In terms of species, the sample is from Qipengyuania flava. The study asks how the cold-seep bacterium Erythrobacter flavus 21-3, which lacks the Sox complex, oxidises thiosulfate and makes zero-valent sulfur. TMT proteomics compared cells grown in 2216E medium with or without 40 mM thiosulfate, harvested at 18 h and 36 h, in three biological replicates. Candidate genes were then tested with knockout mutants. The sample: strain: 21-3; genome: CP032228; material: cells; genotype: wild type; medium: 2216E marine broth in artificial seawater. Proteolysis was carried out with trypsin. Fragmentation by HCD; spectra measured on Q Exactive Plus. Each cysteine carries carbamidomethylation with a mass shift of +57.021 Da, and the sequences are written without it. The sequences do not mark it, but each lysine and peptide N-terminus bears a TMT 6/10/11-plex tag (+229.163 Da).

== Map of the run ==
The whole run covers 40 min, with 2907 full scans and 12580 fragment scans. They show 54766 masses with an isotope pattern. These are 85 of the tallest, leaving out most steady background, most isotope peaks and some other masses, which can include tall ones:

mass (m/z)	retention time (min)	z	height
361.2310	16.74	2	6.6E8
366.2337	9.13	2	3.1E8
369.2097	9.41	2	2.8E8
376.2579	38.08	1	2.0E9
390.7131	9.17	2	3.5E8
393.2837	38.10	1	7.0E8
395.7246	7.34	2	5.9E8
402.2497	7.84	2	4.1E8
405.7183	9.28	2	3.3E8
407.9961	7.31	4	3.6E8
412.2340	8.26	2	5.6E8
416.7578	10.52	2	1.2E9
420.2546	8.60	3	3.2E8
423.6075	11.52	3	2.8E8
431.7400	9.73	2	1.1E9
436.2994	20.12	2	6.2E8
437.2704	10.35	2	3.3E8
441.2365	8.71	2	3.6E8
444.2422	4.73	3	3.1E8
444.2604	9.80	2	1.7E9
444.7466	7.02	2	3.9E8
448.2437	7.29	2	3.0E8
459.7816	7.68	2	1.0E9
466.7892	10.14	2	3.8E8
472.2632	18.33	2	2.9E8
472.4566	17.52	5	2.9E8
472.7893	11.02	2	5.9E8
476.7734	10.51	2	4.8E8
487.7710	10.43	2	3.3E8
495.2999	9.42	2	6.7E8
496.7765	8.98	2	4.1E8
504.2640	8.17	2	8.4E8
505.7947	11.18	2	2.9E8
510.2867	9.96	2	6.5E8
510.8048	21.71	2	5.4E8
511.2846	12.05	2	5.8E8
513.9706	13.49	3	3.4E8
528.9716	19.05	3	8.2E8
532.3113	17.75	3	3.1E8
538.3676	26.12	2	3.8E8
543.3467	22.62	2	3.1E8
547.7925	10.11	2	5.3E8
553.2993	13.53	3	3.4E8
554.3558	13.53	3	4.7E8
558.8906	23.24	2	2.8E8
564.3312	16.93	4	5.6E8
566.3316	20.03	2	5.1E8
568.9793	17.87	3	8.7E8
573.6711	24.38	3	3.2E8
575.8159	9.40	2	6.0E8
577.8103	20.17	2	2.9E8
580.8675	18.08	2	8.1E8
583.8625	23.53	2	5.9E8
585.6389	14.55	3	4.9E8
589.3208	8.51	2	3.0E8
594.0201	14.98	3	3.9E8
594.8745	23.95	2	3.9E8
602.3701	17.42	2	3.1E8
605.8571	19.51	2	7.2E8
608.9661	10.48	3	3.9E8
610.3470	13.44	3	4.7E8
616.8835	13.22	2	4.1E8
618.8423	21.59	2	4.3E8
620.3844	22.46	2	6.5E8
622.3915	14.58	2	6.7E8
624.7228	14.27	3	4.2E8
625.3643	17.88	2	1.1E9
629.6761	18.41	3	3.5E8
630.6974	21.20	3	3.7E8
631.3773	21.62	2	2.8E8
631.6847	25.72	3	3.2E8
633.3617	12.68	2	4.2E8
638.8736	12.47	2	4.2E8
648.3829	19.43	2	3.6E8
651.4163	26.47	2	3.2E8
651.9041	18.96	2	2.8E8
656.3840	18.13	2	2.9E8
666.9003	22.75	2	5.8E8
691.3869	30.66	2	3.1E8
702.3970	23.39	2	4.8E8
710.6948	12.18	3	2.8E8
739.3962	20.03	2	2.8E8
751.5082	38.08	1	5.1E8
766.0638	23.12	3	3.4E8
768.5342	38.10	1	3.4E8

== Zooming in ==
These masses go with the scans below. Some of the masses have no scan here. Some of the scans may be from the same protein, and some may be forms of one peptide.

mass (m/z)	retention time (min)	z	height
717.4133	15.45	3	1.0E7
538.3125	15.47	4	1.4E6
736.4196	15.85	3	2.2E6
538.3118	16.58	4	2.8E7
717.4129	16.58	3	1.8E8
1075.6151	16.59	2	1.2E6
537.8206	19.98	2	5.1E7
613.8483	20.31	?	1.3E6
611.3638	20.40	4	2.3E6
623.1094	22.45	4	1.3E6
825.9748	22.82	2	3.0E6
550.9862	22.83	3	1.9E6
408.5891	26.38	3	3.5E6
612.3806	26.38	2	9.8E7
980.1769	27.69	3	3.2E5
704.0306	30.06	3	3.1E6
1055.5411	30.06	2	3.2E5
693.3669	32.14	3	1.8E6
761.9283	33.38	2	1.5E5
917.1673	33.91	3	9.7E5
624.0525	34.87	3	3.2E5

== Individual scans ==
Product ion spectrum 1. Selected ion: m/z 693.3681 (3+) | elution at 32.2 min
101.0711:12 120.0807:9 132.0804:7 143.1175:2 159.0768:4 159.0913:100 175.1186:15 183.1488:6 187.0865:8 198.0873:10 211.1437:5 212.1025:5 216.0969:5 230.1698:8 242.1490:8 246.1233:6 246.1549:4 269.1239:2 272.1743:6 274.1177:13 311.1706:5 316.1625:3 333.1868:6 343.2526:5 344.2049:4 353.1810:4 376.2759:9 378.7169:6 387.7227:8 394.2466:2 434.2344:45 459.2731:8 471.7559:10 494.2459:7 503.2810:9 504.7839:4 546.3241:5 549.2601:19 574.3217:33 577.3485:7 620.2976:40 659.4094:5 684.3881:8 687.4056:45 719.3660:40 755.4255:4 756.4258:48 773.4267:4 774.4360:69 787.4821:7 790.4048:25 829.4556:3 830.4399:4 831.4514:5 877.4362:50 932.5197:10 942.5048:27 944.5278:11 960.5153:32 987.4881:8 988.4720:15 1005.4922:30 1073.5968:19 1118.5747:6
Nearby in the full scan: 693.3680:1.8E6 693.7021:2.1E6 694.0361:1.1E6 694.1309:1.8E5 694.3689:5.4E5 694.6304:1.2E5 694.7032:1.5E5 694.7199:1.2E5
Annotated peaks: 175.1186 = y1 +R, 246.1549 = y2 +A, 333.1868 = y3 +S, 434.2344 = y4 +T, 549.2601 = y5 +D, 620.2976 = y6 +A, 719.3660 = y7 +V, 790.4048 = y8 +A, 877.4362 = y9 +S, 1005.4922 = y10 +Q, 1118.5747 = y11 +I, 343.2526 = b1 +I, 503.2810 = b2 +C, 574.3217 = b3 +A, 687.4056 = b4 +I, 774.4360 = b5 +S, 960.5153 = b6 +W, 1073.5968 = b7 +I, 316.1625 = y3-NH3, 987.4881 = y10-H2O, 988.4720 = y10-NH3, 494.2459 = y10-H2O++, 756.4258 = b5-H2O, 942.5048 = b6-H2O, 546.3241 = a3, 659.4094 = a4, 932.5197 = a6, 159.0768 = int(SA), 198.0873 = int(QS-H2O), 216.0969 = int(QS), 242.1490 = int(IQ), 246.1233 = int(SW-CO), 274.1177 = int(SW), 101.0711 = immonium Q, 159.0913 = immonium W, 230.1698 = tag ion
Proposed sequence: ICAISWIQSAVADTSAR
Estimated confidence: 0.99
Protein: PKHD-type hydroxylase (EKJ_25950, A0A3T1CLN1, Qipengyuania flava)

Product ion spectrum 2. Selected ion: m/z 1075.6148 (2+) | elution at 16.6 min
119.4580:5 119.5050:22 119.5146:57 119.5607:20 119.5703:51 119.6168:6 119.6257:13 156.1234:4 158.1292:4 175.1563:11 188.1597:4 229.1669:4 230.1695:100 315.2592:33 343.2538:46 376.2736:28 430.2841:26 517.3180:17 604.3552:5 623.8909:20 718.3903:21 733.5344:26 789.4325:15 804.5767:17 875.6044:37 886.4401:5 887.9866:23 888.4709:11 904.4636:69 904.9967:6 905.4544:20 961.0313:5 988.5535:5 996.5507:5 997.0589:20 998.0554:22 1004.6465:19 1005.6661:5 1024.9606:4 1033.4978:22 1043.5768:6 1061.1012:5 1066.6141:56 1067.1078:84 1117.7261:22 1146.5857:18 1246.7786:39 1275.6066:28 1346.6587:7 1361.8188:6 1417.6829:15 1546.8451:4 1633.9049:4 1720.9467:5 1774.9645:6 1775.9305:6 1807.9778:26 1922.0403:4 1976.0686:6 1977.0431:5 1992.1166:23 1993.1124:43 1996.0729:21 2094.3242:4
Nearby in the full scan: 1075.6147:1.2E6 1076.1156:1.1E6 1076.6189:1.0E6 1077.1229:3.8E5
Annotated peaks: 376.2736 = y1 +K, 733.5344 = y2 +K, 804.5767 = y3 +A, 875.6044 = y4 +A, 1004.6465 = y5 +E, 1117.7261 = y6 +I, 1246.7786 = y7 +E, 623.8909 = y7++, 1361.8188 = y8 +D, 1633.9049 = y11 +SNA, 1720.9467 = y12 +S, 1807.9778 = y13 +S, 343.2538 = b1 +I, 430.2841 = b2 +S, 517.3180 = b3 +S, 604.3552 = b4 +S, 718.3903 = b5 +N, 789.4325 = b6 +A, 904.4636 = b7 +D, 1033.4978 = b8 +E, 1146.5857 = b9 +I, 1275.6066 = b10 +E, 1346.6587 = b11 +A, 1417.6829 = b12 +A, 1774.9645 = b13 +K, 887.9866 = b13++, 886.4401 = b7-H2O, 315.2592 = a1, 1066.6141 = precursor-H2O++, 1067.1078 = precursor-NH3++, 230.1695 = tag ion
Proposed sequence: ISSSNADEIEAAKK
Estimated confidence: 0.99
Protein: Polyribonucleotide nucleotidyltransferase (pnp, A0A5P6NGG8, Qipengyuania flava)

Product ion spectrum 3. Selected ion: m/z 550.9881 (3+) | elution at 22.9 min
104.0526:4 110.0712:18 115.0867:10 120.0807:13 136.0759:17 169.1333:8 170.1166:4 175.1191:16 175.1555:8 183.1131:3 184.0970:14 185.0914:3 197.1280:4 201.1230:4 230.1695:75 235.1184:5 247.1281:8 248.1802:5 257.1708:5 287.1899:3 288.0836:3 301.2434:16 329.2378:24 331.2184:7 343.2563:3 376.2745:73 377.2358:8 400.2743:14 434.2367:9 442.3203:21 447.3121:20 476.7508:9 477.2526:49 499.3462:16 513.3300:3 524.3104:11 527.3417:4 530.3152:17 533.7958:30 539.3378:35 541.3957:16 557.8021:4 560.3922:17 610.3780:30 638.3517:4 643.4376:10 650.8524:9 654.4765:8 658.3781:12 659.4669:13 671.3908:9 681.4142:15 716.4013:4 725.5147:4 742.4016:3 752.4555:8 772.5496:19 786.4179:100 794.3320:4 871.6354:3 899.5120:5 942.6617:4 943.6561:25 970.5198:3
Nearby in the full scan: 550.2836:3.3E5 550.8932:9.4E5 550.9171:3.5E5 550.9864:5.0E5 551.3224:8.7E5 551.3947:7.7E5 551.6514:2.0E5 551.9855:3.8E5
Annotated peaks: 376.2745 = y1 +K, 539.3378 = y2 +Y, 610.3780 = y3 +A, 681.4142 = y4 +A, 752.4555 = y5 +A, 287.1899 = b1 +G, 400.2743 = b2 +I, 499.3462 = b3 +V, 671.3908 = b5 +GD, 786.4179 = b6 +D, 899.5120 = b7 +I, 288.0836 = int(GDD), 136.0759 = immonium Y, 230.1695 = tag ion
Proposed sequence: GIVGDDIAAAYK
Estimated confidence: 0.99
Protein: Polyribonucleotide nucleotidyltransferase (pnp, A0A5P6NGG8, Qipengyuania flava)

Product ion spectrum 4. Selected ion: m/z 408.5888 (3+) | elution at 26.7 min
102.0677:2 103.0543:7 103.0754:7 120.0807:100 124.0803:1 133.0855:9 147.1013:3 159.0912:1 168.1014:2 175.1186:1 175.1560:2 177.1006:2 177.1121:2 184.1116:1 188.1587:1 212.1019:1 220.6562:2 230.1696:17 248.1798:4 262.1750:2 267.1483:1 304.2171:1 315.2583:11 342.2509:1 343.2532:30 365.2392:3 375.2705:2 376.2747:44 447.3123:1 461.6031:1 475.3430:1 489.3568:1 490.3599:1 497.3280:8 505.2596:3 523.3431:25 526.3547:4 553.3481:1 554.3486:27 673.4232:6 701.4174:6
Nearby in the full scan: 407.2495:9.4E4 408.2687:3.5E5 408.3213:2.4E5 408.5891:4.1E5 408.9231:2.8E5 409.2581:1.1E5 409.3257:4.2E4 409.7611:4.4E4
Annotated peaks: 376.2747 = y1 +K, 523.3431 = y2 +F, 262.1750 = y2++, 343.2532 = b1 +I, 497.3280 = b3 +PG, 554.3486 = b4 +G, 701.4174 = b5 +F, 315.2583 = a1, 526.3547 = a4, 673.4232 = a5, 212.1019 = int(PGG), 120.0807 = immonium F, 230.1696 = tag ion
Proposed sequence: IPGGFFK
Estimated confidence: 0.98
Protein: Polyribonucleotide nucleotidyltransferase (pnp, A0A5P6NGG8, Qipengyuania flava)

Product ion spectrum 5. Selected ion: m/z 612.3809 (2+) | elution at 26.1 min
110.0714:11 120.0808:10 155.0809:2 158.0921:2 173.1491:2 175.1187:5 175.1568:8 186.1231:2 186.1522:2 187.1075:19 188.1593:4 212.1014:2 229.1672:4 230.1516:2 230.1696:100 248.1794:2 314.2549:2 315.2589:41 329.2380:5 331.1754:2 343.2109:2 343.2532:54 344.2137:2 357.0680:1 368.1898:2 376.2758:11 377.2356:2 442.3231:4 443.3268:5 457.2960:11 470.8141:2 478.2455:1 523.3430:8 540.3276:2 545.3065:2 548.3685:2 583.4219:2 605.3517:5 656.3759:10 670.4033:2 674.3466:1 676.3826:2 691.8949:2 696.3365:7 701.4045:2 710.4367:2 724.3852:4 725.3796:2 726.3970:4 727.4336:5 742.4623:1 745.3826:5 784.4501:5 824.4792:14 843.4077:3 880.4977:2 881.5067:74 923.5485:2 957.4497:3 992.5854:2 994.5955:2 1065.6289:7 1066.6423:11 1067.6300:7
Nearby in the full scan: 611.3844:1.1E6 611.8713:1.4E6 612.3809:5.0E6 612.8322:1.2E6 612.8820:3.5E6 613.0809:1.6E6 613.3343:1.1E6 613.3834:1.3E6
The same neutral mass as scan 4, at another charge. Recurring here: that scan's b1, y1 and y2.
Annotated peaks: 376.2758 = y1 +K, 523.3430 = y2 +F, 670.4033 = y3 +F, 727.4336 = y4 +G, 784.4501 = y5 +G, 881.5067 = y6 +P, 343.2532 = b1 +I, 315.2589 = a1, 155.0809 = int(PG), 212.1014 = int(PGG), 120.0808 = immonium F, 230.1696 = tag ion
Proposed sequence: IPGGFFK
Estimated confidence: 0.99
Protein: Polyribonucleotide nucleotidyltransferase (pnp, A0A5P6NGG8, Qipengyuania flava)

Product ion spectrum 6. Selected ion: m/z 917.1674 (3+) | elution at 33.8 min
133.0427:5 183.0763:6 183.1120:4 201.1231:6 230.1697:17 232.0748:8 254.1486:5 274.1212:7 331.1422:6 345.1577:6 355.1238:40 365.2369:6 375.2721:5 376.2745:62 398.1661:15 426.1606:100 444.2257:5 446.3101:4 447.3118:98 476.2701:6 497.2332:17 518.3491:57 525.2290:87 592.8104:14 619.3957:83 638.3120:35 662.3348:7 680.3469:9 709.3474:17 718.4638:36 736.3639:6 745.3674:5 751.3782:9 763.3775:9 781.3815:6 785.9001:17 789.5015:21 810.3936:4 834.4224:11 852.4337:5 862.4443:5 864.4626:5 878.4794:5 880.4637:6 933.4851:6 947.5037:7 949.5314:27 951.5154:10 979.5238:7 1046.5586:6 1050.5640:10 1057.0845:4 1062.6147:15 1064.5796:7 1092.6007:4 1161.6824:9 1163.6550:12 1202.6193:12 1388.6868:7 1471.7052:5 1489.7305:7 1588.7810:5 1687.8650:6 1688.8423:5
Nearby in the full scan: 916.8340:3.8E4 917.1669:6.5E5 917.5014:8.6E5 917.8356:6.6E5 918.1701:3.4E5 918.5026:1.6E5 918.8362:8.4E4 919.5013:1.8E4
Annotated peaks: 376.2745 = y1 +K, 447.3118 = y2 +A, 518.3491 = y3 +A, 619.3957 = y4 +T, 718.4638 = y5 +V, 789.5015 = y6 +A, 949.5314 = y7 +C, 1062.6147 = y8 +L, 1161.6824 = y9 +V, 1202.6193 = b10, 1388.6868 = b12 +GE, 1489.7305 = b13 +T, 1687.8650 = b15 +VV, 183.1120 = int(TV-H2O), 201.1231 = int(TV), 232.0748 = int(CA), 274.1212 = int(LC), 331.1422 = int(CAV), 345.1577 = int(LCA), 444.2257 = int(VLCA), 133.0427 = immonium C(cam), 230.1697 = tag ion
Proposed sequence: Q[-17.0265]ADGAVLATYGETVVLCAVTAAK
Estimated confidence: 0.60
Protein: Polyribonucleotide nucleotidyltransferase (pnp, A0A5P6NGG8, Qipengyuania flava), if the peptide is right

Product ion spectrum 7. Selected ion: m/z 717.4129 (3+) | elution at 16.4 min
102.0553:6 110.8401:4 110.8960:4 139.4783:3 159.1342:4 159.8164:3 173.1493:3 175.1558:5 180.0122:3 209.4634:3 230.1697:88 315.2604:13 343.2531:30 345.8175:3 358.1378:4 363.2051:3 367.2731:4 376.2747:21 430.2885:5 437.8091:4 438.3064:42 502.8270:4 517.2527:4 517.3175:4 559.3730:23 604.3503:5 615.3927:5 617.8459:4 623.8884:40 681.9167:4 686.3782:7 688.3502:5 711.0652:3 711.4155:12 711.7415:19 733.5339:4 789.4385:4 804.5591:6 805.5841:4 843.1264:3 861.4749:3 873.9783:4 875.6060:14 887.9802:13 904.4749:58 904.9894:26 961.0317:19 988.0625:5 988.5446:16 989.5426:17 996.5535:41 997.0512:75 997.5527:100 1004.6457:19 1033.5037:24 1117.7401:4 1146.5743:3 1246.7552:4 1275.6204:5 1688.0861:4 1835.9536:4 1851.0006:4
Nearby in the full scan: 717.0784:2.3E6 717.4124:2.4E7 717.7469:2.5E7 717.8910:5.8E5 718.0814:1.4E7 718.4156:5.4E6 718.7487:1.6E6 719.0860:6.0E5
The same neutral mass as scan 2, at another charge and at about the same time. Shared peaks include scan 2's y1, y2, y3, y4, y5, y6, y7 and y7++.
Annotated peaks: 376.2747 = y1 +K, 733.5339 = y2 +K, 367.2731 = y2++, 804.5591 = y3 +A, 875.6060 = y4 +A, 438.3064 = y4++, 1004.6457 = y5 +E, 502.8270 = y5++, 1117.7401 = y6 +I, 559.3730 = y6++, 1246.7552 = y7 +E, 623.8884 = y7++, 343.2531 = b1 +I, 430.2885 = b2 +S, 517.3175 = b3 +S, 604.3503 = b4 +S, 789.4385 = b6 +NA, 1033.5037 = b8 +DE, 1146.5743 = b9 +I, 1275.6204 = b10 +E, 887.9802 = b13++ +AAK, 315.2604 = a1, 711.4155 = precursor-H2O+++, 711.7415 = precursor-NH3+++, 102.0553 = immonium E, 230.1697 = tag ion
Proposed sequence: ISSSNADEIEAAKK
Estimated confidence: 0.99
Protein: Polyribonucleotide nucleotidyltransferase (pnp, A0A5P6NGG8, Qipengyuania flava)

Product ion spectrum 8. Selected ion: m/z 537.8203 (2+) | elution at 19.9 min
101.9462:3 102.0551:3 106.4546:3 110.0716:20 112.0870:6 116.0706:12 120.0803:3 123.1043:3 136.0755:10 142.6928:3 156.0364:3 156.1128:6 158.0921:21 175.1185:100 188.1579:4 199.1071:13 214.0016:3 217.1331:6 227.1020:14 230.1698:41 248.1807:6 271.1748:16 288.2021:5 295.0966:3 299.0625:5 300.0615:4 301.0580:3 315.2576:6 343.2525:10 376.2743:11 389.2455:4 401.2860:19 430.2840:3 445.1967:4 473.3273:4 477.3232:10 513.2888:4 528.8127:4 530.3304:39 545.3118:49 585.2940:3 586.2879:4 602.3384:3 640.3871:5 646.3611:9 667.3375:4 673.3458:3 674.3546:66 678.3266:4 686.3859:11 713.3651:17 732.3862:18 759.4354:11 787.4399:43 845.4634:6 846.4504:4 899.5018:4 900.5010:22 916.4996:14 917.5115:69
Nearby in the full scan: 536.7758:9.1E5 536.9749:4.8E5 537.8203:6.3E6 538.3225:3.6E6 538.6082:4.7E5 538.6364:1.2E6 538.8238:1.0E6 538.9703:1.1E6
Annotated peaks: 175.1185 = y1 +R, 288.2021 = y2 +L, 401.2860 = y3 +I, 530.3304 = y4 +E, 732.3862 = y6 +SD, 343.2525 = b1 +L, 430.2840 = b2 +S, 545.3118 = b3 +D, 674.3546 = b4 +E, 787.4399 = b5 +I, 158.0921 = y1-NH3, 271.1748 = y2-NH3, 315.2576 = a1, 646.3611 = a4, 528.8127 = precursor-H2O++, 102.0551 = immonium E, 112.0870 = immonium R-NH3, 230.1698 = tag ion
Proposed sequence: LSDEILR
Estimated confidence: 0.99
Protein: PKHD-type hydroxylase (EKJ_25950, A0A3T1CLN1, Qipengyuania flava)

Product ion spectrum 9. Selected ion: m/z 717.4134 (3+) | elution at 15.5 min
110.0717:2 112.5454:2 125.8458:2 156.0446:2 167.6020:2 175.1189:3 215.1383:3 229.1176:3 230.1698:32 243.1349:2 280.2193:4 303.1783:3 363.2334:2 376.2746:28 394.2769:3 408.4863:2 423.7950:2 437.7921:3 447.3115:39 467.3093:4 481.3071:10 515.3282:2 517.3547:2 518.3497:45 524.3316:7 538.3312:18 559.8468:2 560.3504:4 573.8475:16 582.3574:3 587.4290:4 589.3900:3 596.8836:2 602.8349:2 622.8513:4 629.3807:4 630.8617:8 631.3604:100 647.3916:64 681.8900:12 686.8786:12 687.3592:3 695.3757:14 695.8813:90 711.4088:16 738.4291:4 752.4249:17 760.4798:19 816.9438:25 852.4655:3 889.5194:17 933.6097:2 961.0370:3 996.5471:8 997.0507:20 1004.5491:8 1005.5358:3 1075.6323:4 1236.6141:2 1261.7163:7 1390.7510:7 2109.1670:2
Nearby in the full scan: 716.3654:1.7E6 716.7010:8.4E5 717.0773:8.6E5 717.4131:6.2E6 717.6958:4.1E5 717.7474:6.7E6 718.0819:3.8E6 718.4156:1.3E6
Annotated peaks: 376.2746 = y1 +K, 447.3115 = y2 +A, 518.3497 = y3 +A, 647.3916 = y4 +E, 760.4798 = y5 +I, 889.5194 = y6 +E, 1004.5491 = y7 +D, 587.4290 = b1 +K, 394.2769 = b3++ +IS, 437.7921 = b4++ +S, 481.3071 = b5++ +S, 538.3312 = b6++ +N, 573.8475 = b7++ +A, 1261.7163 = b8 +D, 631.3604 = b8++, 1390.7510 = b9 +E, 695.8813 = b9++, 752.4249 = b10++ +I, 816.9438 = b11++ +E, 852.4655 = b12++ +A, 629.3807 = y4-H2O, 622.8513 = b8-NH3++, 686.8786 = b9-H2O++, 711.4088 = precursor-H2O+++, 215.1383 = int(EI-CO), 243.1349 = int(EI), 230.1698 = tag ion
Proposed sequence: KISSSNADEIEAAK
Estimated confidence: 0.99
Protein: Polyribonucleotide nucleotidyltransferase (pnp, A0A5P6NGG8, Qipengyuania flava)

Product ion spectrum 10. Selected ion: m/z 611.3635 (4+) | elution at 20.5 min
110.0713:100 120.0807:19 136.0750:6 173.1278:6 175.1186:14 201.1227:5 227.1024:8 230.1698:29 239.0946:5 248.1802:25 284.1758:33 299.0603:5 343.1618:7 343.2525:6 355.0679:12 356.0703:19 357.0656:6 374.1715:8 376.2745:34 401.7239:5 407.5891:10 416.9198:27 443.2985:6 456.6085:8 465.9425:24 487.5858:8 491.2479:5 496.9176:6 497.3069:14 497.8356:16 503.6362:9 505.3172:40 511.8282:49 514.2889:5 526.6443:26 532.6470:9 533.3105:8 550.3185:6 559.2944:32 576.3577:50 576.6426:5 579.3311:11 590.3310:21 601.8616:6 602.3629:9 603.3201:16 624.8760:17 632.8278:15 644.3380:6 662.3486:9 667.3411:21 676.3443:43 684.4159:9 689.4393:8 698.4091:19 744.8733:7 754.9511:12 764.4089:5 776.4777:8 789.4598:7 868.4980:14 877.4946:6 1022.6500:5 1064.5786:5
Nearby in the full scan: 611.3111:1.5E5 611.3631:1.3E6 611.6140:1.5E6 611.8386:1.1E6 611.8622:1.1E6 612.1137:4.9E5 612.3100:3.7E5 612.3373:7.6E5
Annotated peaks: 376.2745 = y1 +K, 505.3172 = y2 +E, 576.3577 = y3 +A, 689.4393 = y4 +L, 443.2985 = b4++, 1022.6500 = b5 +H, 511.8282 = b5++, 624.8760 = b7++ +PE, 416.9198 = b7+++, 698.4091 = b8++ +F, 465.9425 = b8+++, 754.9511 = b9++ +L, 503.6362 = b9+++, 532.6470 = b10+++ +S, 877.4946 = b12++ +AS, 789.4598 = b10-H2O++, 868.4980 = b12-H2O++, 173.1278 = int(LS-CO), 201.1227 = int(LS), 227.1024 = int(PE), 374.1715 = int(PEF), 110.0713 = immonium H, 120.0807 = immonium F, 230.1698 = tag ion
Proposed sequence: KLGQHPEFLSASLAEK
Estimated confidence: 0.99
Protein: PKHD-type hydroxylase (EKJ_25950, A0A3T1CLN1, Qipengyuania flava)

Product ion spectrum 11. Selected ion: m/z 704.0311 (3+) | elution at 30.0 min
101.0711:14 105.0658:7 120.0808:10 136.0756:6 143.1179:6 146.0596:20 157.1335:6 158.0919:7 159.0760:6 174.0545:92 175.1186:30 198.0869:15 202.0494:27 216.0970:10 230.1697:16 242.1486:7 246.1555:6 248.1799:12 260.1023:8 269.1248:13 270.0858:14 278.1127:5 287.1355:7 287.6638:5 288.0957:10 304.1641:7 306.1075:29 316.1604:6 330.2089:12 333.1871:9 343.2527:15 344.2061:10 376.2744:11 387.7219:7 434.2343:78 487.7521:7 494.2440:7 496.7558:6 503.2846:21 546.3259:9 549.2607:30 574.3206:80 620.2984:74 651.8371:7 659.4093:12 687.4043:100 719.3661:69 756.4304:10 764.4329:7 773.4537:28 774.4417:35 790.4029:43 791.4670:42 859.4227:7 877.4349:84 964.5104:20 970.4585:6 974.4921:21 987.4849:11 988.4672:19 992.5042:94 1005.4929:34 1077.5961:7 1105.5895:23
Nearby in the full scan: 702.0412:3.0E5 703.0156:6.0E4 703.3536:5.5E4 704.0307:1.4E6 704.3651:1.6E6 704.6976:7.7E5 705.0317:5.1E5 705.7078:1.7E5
Relative to scan 1, this peptide measures about 31.99 Da heavier. Recurring here: scan 1's y3, y4, y5, y6, y7, y8, y9 and y10. Shifted by that mass: scan 1's b6 to 992.5042, b7 to 1105.5895.
Annotated peaks: 175.1186 = y1 +R, 246.1555 = y2 +A, 333.1871 = y3 +S, 434.2343 = y4 +T, 549.2607 = y5 +D, 620.2984 = y6 +A, 719.3661 = y7 +V, 790.4029 = y8 +A, 877.4349 = y9 +S, 1005.4929 = y10 +Q, 343.2527 = b1 +I, 503.2846 = b2 +C, 574.3206 = b3 +A, 687.4043 = b4 +I, 774.4417 = b5 +S, 992.5042 = b6 +W[+31.9898], 1105.5895 = b7 +I, 158.0919 = y1-NH3, 316.1604 = y3-NH3, 859.4227 = y9-H2O, 987.4849 = y10-H2O, 988.4672 = y10-NH3, 494.2440 = y10-H2O++, 756.4304 = b5-H2O, 974.4921 = b6-H2O, 546.3259 = a3, 659.4093 = a4, 964.5104 = a6, 1077.5961 = a7, 159.0760 = int(SA), 198.0869 = int(QS-H2O), 216.0970 = int(QS), 242.1486 = int(IQ), 269.1248 = int(QSA-H2O), 278.1127 = int(SW[+31.9898]-CO), 287.1355 = int(QSA), 288.0957 = int(SW[+31.9898]-H2O), 306.1075 = int(SW[+31.9898]), 101.0711 = immonium Q, 230.1697 = tag ion
Proposed sequence: ICAISW[+31.9898]IQSAVADTSAR
Estimated confidence: 0.90
Protein: PKHD-type hydroxylase (EKJ_25950, A0A3T1CLN1, Qipengyuania flava)

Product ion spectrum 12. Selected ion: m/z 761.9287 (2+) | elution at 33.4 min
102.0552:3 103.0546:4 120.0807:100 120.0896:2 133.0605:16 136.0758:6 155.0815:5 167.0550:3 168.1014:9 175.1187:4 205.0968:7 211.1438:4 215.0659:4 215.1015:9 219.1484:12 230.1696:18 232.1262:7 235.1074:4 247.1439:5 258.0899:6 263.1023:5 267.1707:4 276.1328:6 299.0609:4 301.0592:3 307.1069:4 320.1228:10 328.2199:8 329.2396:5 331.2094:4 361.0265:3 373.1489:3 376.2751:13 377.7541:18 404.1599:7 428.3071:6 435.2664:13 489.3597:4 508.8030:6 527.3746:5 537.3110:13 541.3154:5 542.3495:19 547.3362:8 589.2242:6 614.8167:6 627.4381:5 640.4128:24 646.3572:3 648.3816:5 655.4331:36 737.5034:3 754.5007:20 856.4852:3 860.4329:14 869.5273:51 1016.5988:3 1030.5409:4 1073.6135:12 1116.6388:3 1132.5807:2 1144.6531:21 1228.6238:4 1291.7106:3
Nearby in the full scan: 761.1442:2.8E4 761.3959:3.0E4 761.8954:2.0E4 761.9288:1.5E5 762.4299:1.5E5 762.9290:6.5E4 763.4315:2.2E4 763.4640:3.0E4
Annotated peaks: 133.0605 = y1 +N, 232.1262 = y2 +V, 329.2396 = b1 +V, 428.3071 = b2 +V, 542.3495 = b3 +N, 655.4331 = b4 +I, 754.5007 = b5 +V, 869.5273 = b6 +D, 1016.5988 = b7 +F, 1073.6135 = b8 +G, 1144.6531 = b9 +A, 1291.7106 = b10 +F, 215.1015 = y2-NH3, 627.4381 = a4, 205.0968 = int(FG), 219.1484 = int(FV-CO), 235.1074 = int(DF-CO), 247.1439 = int(FV), 263.1023 = int(DF), 276.1328 = int(FGA), 320.1228 = int(DFG), 120.0807 = immonium F, 230.1696 = tag ion
Proposed sequence: VVNIVDFGAFVN
Estimated confidence: 0.99
Protein: Polyribonucleotide nucleotidyltransferase (pnp, A0A5P6NGG8, Qipengyuania flava)

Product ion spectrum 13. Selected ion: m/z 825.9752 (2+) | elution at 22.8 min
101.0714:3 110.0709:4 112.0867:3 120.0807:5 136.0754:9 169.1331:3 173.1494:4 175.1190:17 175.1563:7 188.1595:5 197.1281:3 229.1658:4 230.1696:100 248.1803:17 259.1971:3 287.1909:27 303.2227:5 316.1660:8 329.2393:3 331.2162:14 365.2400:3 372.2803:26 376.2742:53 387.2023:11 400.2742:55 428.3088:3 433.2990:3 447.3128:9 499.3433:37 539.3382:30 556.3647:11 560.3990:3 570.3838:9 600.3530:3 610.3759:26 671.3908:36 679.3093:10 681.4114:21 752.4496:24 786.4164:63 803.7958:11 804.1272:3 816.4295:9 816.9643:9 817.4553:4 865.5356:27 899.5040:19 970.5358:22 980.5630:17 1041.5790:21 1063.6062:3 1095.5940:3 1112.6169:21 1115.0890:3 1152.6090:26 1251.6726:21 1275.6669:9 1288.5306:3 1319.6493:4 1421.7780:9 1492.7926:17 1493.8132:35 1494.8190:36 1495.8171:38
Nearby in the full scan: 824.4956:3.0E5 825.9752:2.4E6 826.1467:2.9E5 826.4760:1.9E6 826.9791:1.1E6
The same neutral mass as scan 3, at another charge and at about the same time. Shared peaks include that scan's b5, b6, b7, y1, y2, y3, y4 and y5.
Annotated peaks: 376.2742 = y1 +K, 539.3382 = y2 +Y, 610.3759 = y3 +A, 681.4114 = y4 +A, 752.4496 = y5 +A, 865.5356 = y6 +I, 980.5630 = y7 +D, 1095.5940 = y8 +D, 1152.6090 = y9 +G, 1251.6726 = y10 +V, 287.1909 = b1 +G, 400.2742 = b2 +I, 499.3433 = b3 +V, 556.3647 = b4 +G, 671.3908 = b5 +D, 786.4164 = b6 +D, 899.5040 = b7 +I, 970.5358 = b8 +A, 1041.5790 = b9 +A, 1112.6169 = b10 +A, 1275.6669 = b11 +Y, 259.1971 = a1, 372.2803 = a2, 816.9643 = precursor-H2O++, 817.4553 = precursor-NH3++, 136.0754 = immonium Y, 230.1696 = tag ion
Proposed sequence: GIVGDDIAAAYK
Estimated confidence: 0.99
Protein: Polyribonucleotide nucleotidyltransferase (pnp, A0A5P6NGG8, Qipengyuania flava)

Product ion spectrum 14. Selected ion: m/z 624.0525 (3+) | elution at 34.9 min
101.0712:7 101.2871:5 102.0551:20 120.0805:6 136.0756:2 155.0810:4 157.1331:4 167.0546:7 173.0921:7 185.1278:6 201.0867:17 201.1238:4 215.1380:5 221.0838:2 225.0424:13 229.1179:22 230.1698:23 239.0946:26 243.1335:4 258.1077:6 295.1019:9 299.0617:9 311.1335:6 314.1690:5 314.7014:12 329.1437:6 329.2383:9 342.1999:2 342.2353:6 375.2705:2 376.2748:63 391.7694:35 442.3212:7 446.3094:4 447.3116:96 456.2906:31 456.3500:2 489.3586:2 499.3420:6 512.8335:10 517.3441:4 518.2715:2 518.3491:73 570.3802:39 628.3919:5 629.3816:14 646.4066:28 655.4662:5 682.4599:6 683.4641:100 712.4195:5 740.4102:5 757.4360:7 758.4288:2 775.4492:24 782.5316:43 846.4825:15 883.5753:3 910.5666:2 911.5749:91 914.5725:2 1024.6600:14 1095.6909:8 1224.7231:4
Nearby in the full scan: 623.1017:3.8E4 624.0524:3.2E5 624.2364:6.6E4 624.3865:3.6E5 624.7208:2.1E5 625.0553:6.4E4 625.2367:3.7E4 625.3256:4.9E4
Annotated peaks: 376.2748 = y1 +K, 447.3116 = y2 +A, 518.3491 = y3 +A, 646.4066 = y4 +Q, 775.4492 = y5 +E, 846.4825 = y6 +A, 329.2383 = b1 +V, 442.3212 = b2 +I, 499.3420 = b3 +G, 570.3802 = b4 +A, 683.4641 = b5 +I, 782.5316 = b6 +V, 911.5749 = b7 +E, 1024.6600 = b8 +L, 1095.6909 = b9 +A, 628.3919 = y4-H2O, 629.3816 = y4-NH3, 757.4360 = y5-H2O, 758.4288 = y5-NH3, 655.4662 = a5, 883.5753 = a7, 157.1331 = int(AI-CO), 173.0921 = int(AE-CO), 185.1278 = int(AI), 201.0867 = int(AE), 201.1238 = int(VE-CO), 215.1380 = int(EL-CO), 229.1179 = int(VE), 243.1335 = int(EL), 258.1077 = int(EQ), 311.1335 = int(AEQ-H2O), 314.1690 = int(ELA), 329.1437 = int(AEQ), 342.1999 = int(IVE), 101.0712 = immonium Q, 102.0551 = immonium E, 230.1698 = tag ion
Proposed sequence: VIGAIVELAEQAAK
Estimated confidence: 0.99
Protein: Polyribonucleotide nucleotidyltransferase (pnp, A0A5P6NGG8, Qipengyuania flava)

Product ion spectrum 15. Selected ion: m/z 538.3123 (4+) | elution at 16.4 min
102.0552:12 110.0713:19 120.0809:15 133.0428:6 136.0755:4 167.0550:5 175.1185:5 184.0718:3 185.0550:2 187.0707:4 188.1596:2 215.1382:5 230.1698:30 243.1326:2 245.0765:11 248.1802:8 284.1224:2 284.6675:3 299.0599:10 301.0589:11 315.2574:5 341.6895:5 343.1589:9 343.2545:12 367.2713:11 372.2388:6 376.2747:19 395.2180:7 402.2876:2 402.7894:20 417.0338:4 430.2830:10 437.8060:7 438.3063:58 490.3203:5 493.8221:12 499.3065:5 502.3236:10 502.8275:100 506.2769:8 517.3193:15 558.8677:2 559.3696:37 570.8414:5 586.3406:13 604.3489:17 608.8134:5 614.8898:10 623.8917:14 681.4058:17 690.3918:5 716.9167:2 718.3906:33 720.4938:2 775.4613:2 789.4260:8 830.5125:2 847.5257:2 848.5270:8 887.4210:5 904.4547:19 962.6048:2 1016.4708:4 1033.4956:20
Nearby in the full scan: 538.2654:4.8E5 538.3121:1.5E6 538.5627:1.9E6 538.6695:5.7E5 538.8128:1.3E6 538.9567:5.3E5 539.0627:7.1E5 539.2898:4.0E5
The same neutral mass as scan 7, in a different charge state and at about the same time. The peaks in common include that scan's b6, b8, y1, y2++, y4++, y5++, y6++ and y7++.
Annotated peaks: 376.2747 = y1 +K, 367.2713 = y2++ +K, 402.7894 = y3++ +A, 438.3063 = y4++ +A, 502.8275 = y5++ +E, 559.3696 = y6++ +I, 623.8917 = y7++ +E, 681.4058 = y8++ +D, 716.9167 = y9++ +A, 343.2545 = b1 +I, 430.2830 = b2 +S, 517.3193 = b3 +S, 604.3489 = b4 +S, 718.3906 = b5 +N, 789.4260 = b6 +A, 904.4547 = b7 +D, 1033.4956 = b8 +E, 493.8221 = y5-H2O++, 614.8898 = y7-H2O++, 499.3065 = b3-H2O, 586.3406 = b4-H2O, 887.4210 = b7-NH3, 1016.4708 = b8-NH3, 315.2574 = a1, 402.2876 = a2, 690.3918 = a5, 187.0707 = int(AD), 215.1382 = int(EI-CO), 243.1326 = int(EI), 245.0765 = int(DE), 102.0552 = immonium E, 230.1698 = tag ion
Proposed sequence: ISSSNADEIEAAKK
Estimated confidence: 0.99
Protein: Polyribonucleotide nucleotidyltransferase (pnp, A0A5P6NGG8, Qipengyuania flava)

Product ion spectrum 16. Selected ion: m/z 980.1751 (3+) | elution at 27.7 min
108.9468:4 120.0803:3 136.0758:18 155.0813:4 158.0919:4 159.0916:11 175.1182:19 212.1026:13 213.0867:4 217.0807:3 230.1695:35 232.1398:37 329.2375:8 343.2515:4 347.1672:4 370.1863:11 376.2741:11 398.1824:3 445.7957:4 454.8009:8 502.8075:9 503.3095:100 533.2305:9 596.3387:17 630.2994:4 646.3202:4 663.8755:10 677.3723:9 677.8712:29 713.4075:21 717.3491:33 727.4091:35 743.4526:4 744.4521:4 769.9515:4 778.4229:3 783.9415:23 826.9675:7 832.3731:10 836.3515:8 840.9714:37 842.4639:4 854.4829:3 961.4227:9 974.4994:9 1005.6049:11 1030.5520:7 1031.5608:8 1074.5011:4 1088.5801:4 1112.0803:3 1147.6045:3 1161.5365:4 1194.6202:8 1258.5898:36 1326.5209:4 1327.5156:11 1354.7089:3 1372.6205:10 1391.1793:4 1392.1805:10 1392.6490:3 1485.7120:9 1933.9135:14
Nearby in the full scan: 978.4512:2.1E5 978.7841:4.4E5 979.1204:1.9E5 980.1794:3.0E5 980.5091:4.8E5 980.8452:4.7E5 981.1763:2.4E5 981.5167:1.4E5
Annotated peaks: 175.1182 = y1 +R, 232.1398 = y2 +G, 347.1672 = y3 +D, 533.2305 = y5 +GE, 646.3202 = y6 +L, 717.3491 = y7 +A, 832.3731 = y8 +D, 961.4227 = y9 +E, 1074.5011 = y10 +L, 1161.5365 = y11 +S, 1258.5898 = y12 +P, 1372.6205 = y13 +N, 1485.7120 = y14 +L, 1933.9135 = y18, 329.2375 = b1 +V, 445.7957 = b4++ +GFK, 1005.6049 = b5 +N[+0.9840], 503.3095 = b5++, 596.3387 = b7++ +GE, 677.8712 = b8++ +Y, 727.4091 = b9++ +V, 783.9415 = b10++ +L, 840.9714 = b11++ +N, 158.0919 = y1-NH3, 974.4994 = precursor-NH3+++, 212.1026 = int(NP), 120.0803 = immonium F, 136.0758 = immonium Y, 230.1695 = tag ion
Proposed sequence: VGFKN[+0.9840]GEYVLNPSLEDALGEDGR
Estimated confidence: 0.99
Protein: Polyribonucleotide nucleotidyltransferase (pnp, A0A5P6NGG8, Qipengyuania flava)

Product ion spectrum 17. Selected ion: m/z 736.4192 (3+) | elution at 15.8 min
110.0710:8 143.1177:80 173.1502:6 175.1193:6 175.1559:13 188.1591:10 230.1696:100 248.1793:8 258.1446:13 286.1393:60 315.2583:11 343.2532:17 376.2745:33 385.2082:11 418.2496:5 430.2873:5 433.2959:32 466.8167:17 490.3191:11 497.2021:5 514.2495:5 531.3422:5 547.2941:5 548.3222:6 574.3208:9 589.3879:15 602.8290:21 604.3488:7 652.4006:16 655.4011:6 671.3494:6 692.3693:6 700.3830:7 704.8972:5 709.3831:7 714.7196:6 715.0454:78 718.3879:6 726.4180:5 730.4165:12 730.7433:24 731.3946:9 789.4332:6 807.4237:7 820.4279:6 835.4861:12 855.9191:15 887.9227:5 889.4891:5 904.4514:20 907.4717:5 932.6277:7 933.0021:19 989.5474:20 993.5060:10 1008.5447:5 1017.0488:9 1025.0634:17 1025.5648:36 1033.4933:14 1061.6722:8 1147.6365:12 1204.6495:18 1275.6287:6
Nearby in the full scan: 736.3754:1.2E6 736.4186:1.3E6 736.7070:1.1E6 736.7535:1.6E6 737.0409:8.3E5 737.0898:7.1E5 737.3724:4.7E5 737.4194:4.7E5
Annotated peaks: -
Proposed sequence: not identified

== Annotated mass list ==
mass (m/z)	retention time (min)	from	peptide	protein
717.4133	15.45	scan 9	KISSSNADEIEAAK	pnp
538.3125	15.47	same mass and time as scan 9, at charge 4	KISSSNADEIEAAK	pnp
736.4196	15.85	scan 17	unknown	-
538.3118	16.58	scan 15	ISSSNADEIEAAKK	pnp
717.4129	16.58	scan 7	ISSSNADEIEAAKK	pnp
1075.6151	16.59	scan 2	ISSSNADEIEAAKK	pnp
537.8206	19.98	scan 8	LSDEILR	PKHD-type hydroxylase (A0A3T1CLN1)
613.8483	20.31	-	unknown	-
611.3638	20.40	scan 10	KLGQHPEFLSASLAEK	PKHD-type hydroxylase (A0A3T1CLN1)
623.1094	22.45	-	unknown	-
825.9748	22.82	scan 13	GIVGDDIAAAYK	pnp
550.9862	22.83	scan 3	GIVGDDIAAAYK	pnp
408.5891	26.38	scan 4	IPGGFFK	pnp
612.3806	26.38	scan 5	IPGGFFK	pnp
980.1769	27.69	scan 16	VGFKN[+0.9840]GEYVLNPSLEDALGEDGR	pnp
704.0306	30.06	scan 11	ICAISW[+31.9898]IQSAVADTSAR	PKHD-type hydroxylase (A0A3T1CLN1)
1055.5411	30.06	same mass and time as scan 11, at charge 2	ICAISW[+31.9898]IQSAVADTSAR	PKHD-type hydroxylase (A0A3T1CLN1)
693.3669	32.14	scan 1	ICAISWIQSAVADTSAR	PKHD-type hydroxylase (A0A3T1CLN1)
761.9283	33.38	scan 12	VVNIVDFGAFVN	pnp
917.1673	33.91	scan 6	Q[-17.0265]ADGAVLATYGETVVLCAVTAAK (uncertain)	pnp, if the peptide is right
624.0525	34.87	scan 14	VIGAIVELAEQAAK	pnp

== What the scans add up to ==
- Scans 1, 8, 10 and 11: 3 peptides of PKHD-type hydroxylase (EKJ_25950, A0A3T1CLN1, Qipengyuania flava). These scans cover residues 56-78 and 170-186 of its 227 residues.
- Scans 2, 3, 4, 5, 7, 9, 12, 13, 14, 15 and 16: 7 peptides of Polyribonucleotide nucleotidyltransferase (pnp, A0A5P6NGG8, Qipengyuania flava). These scans cover residues 73-79, 154-176, 217-230, 250-261, 597-611 and 630-641 of its 758 residues. Scan 6 may belong here too.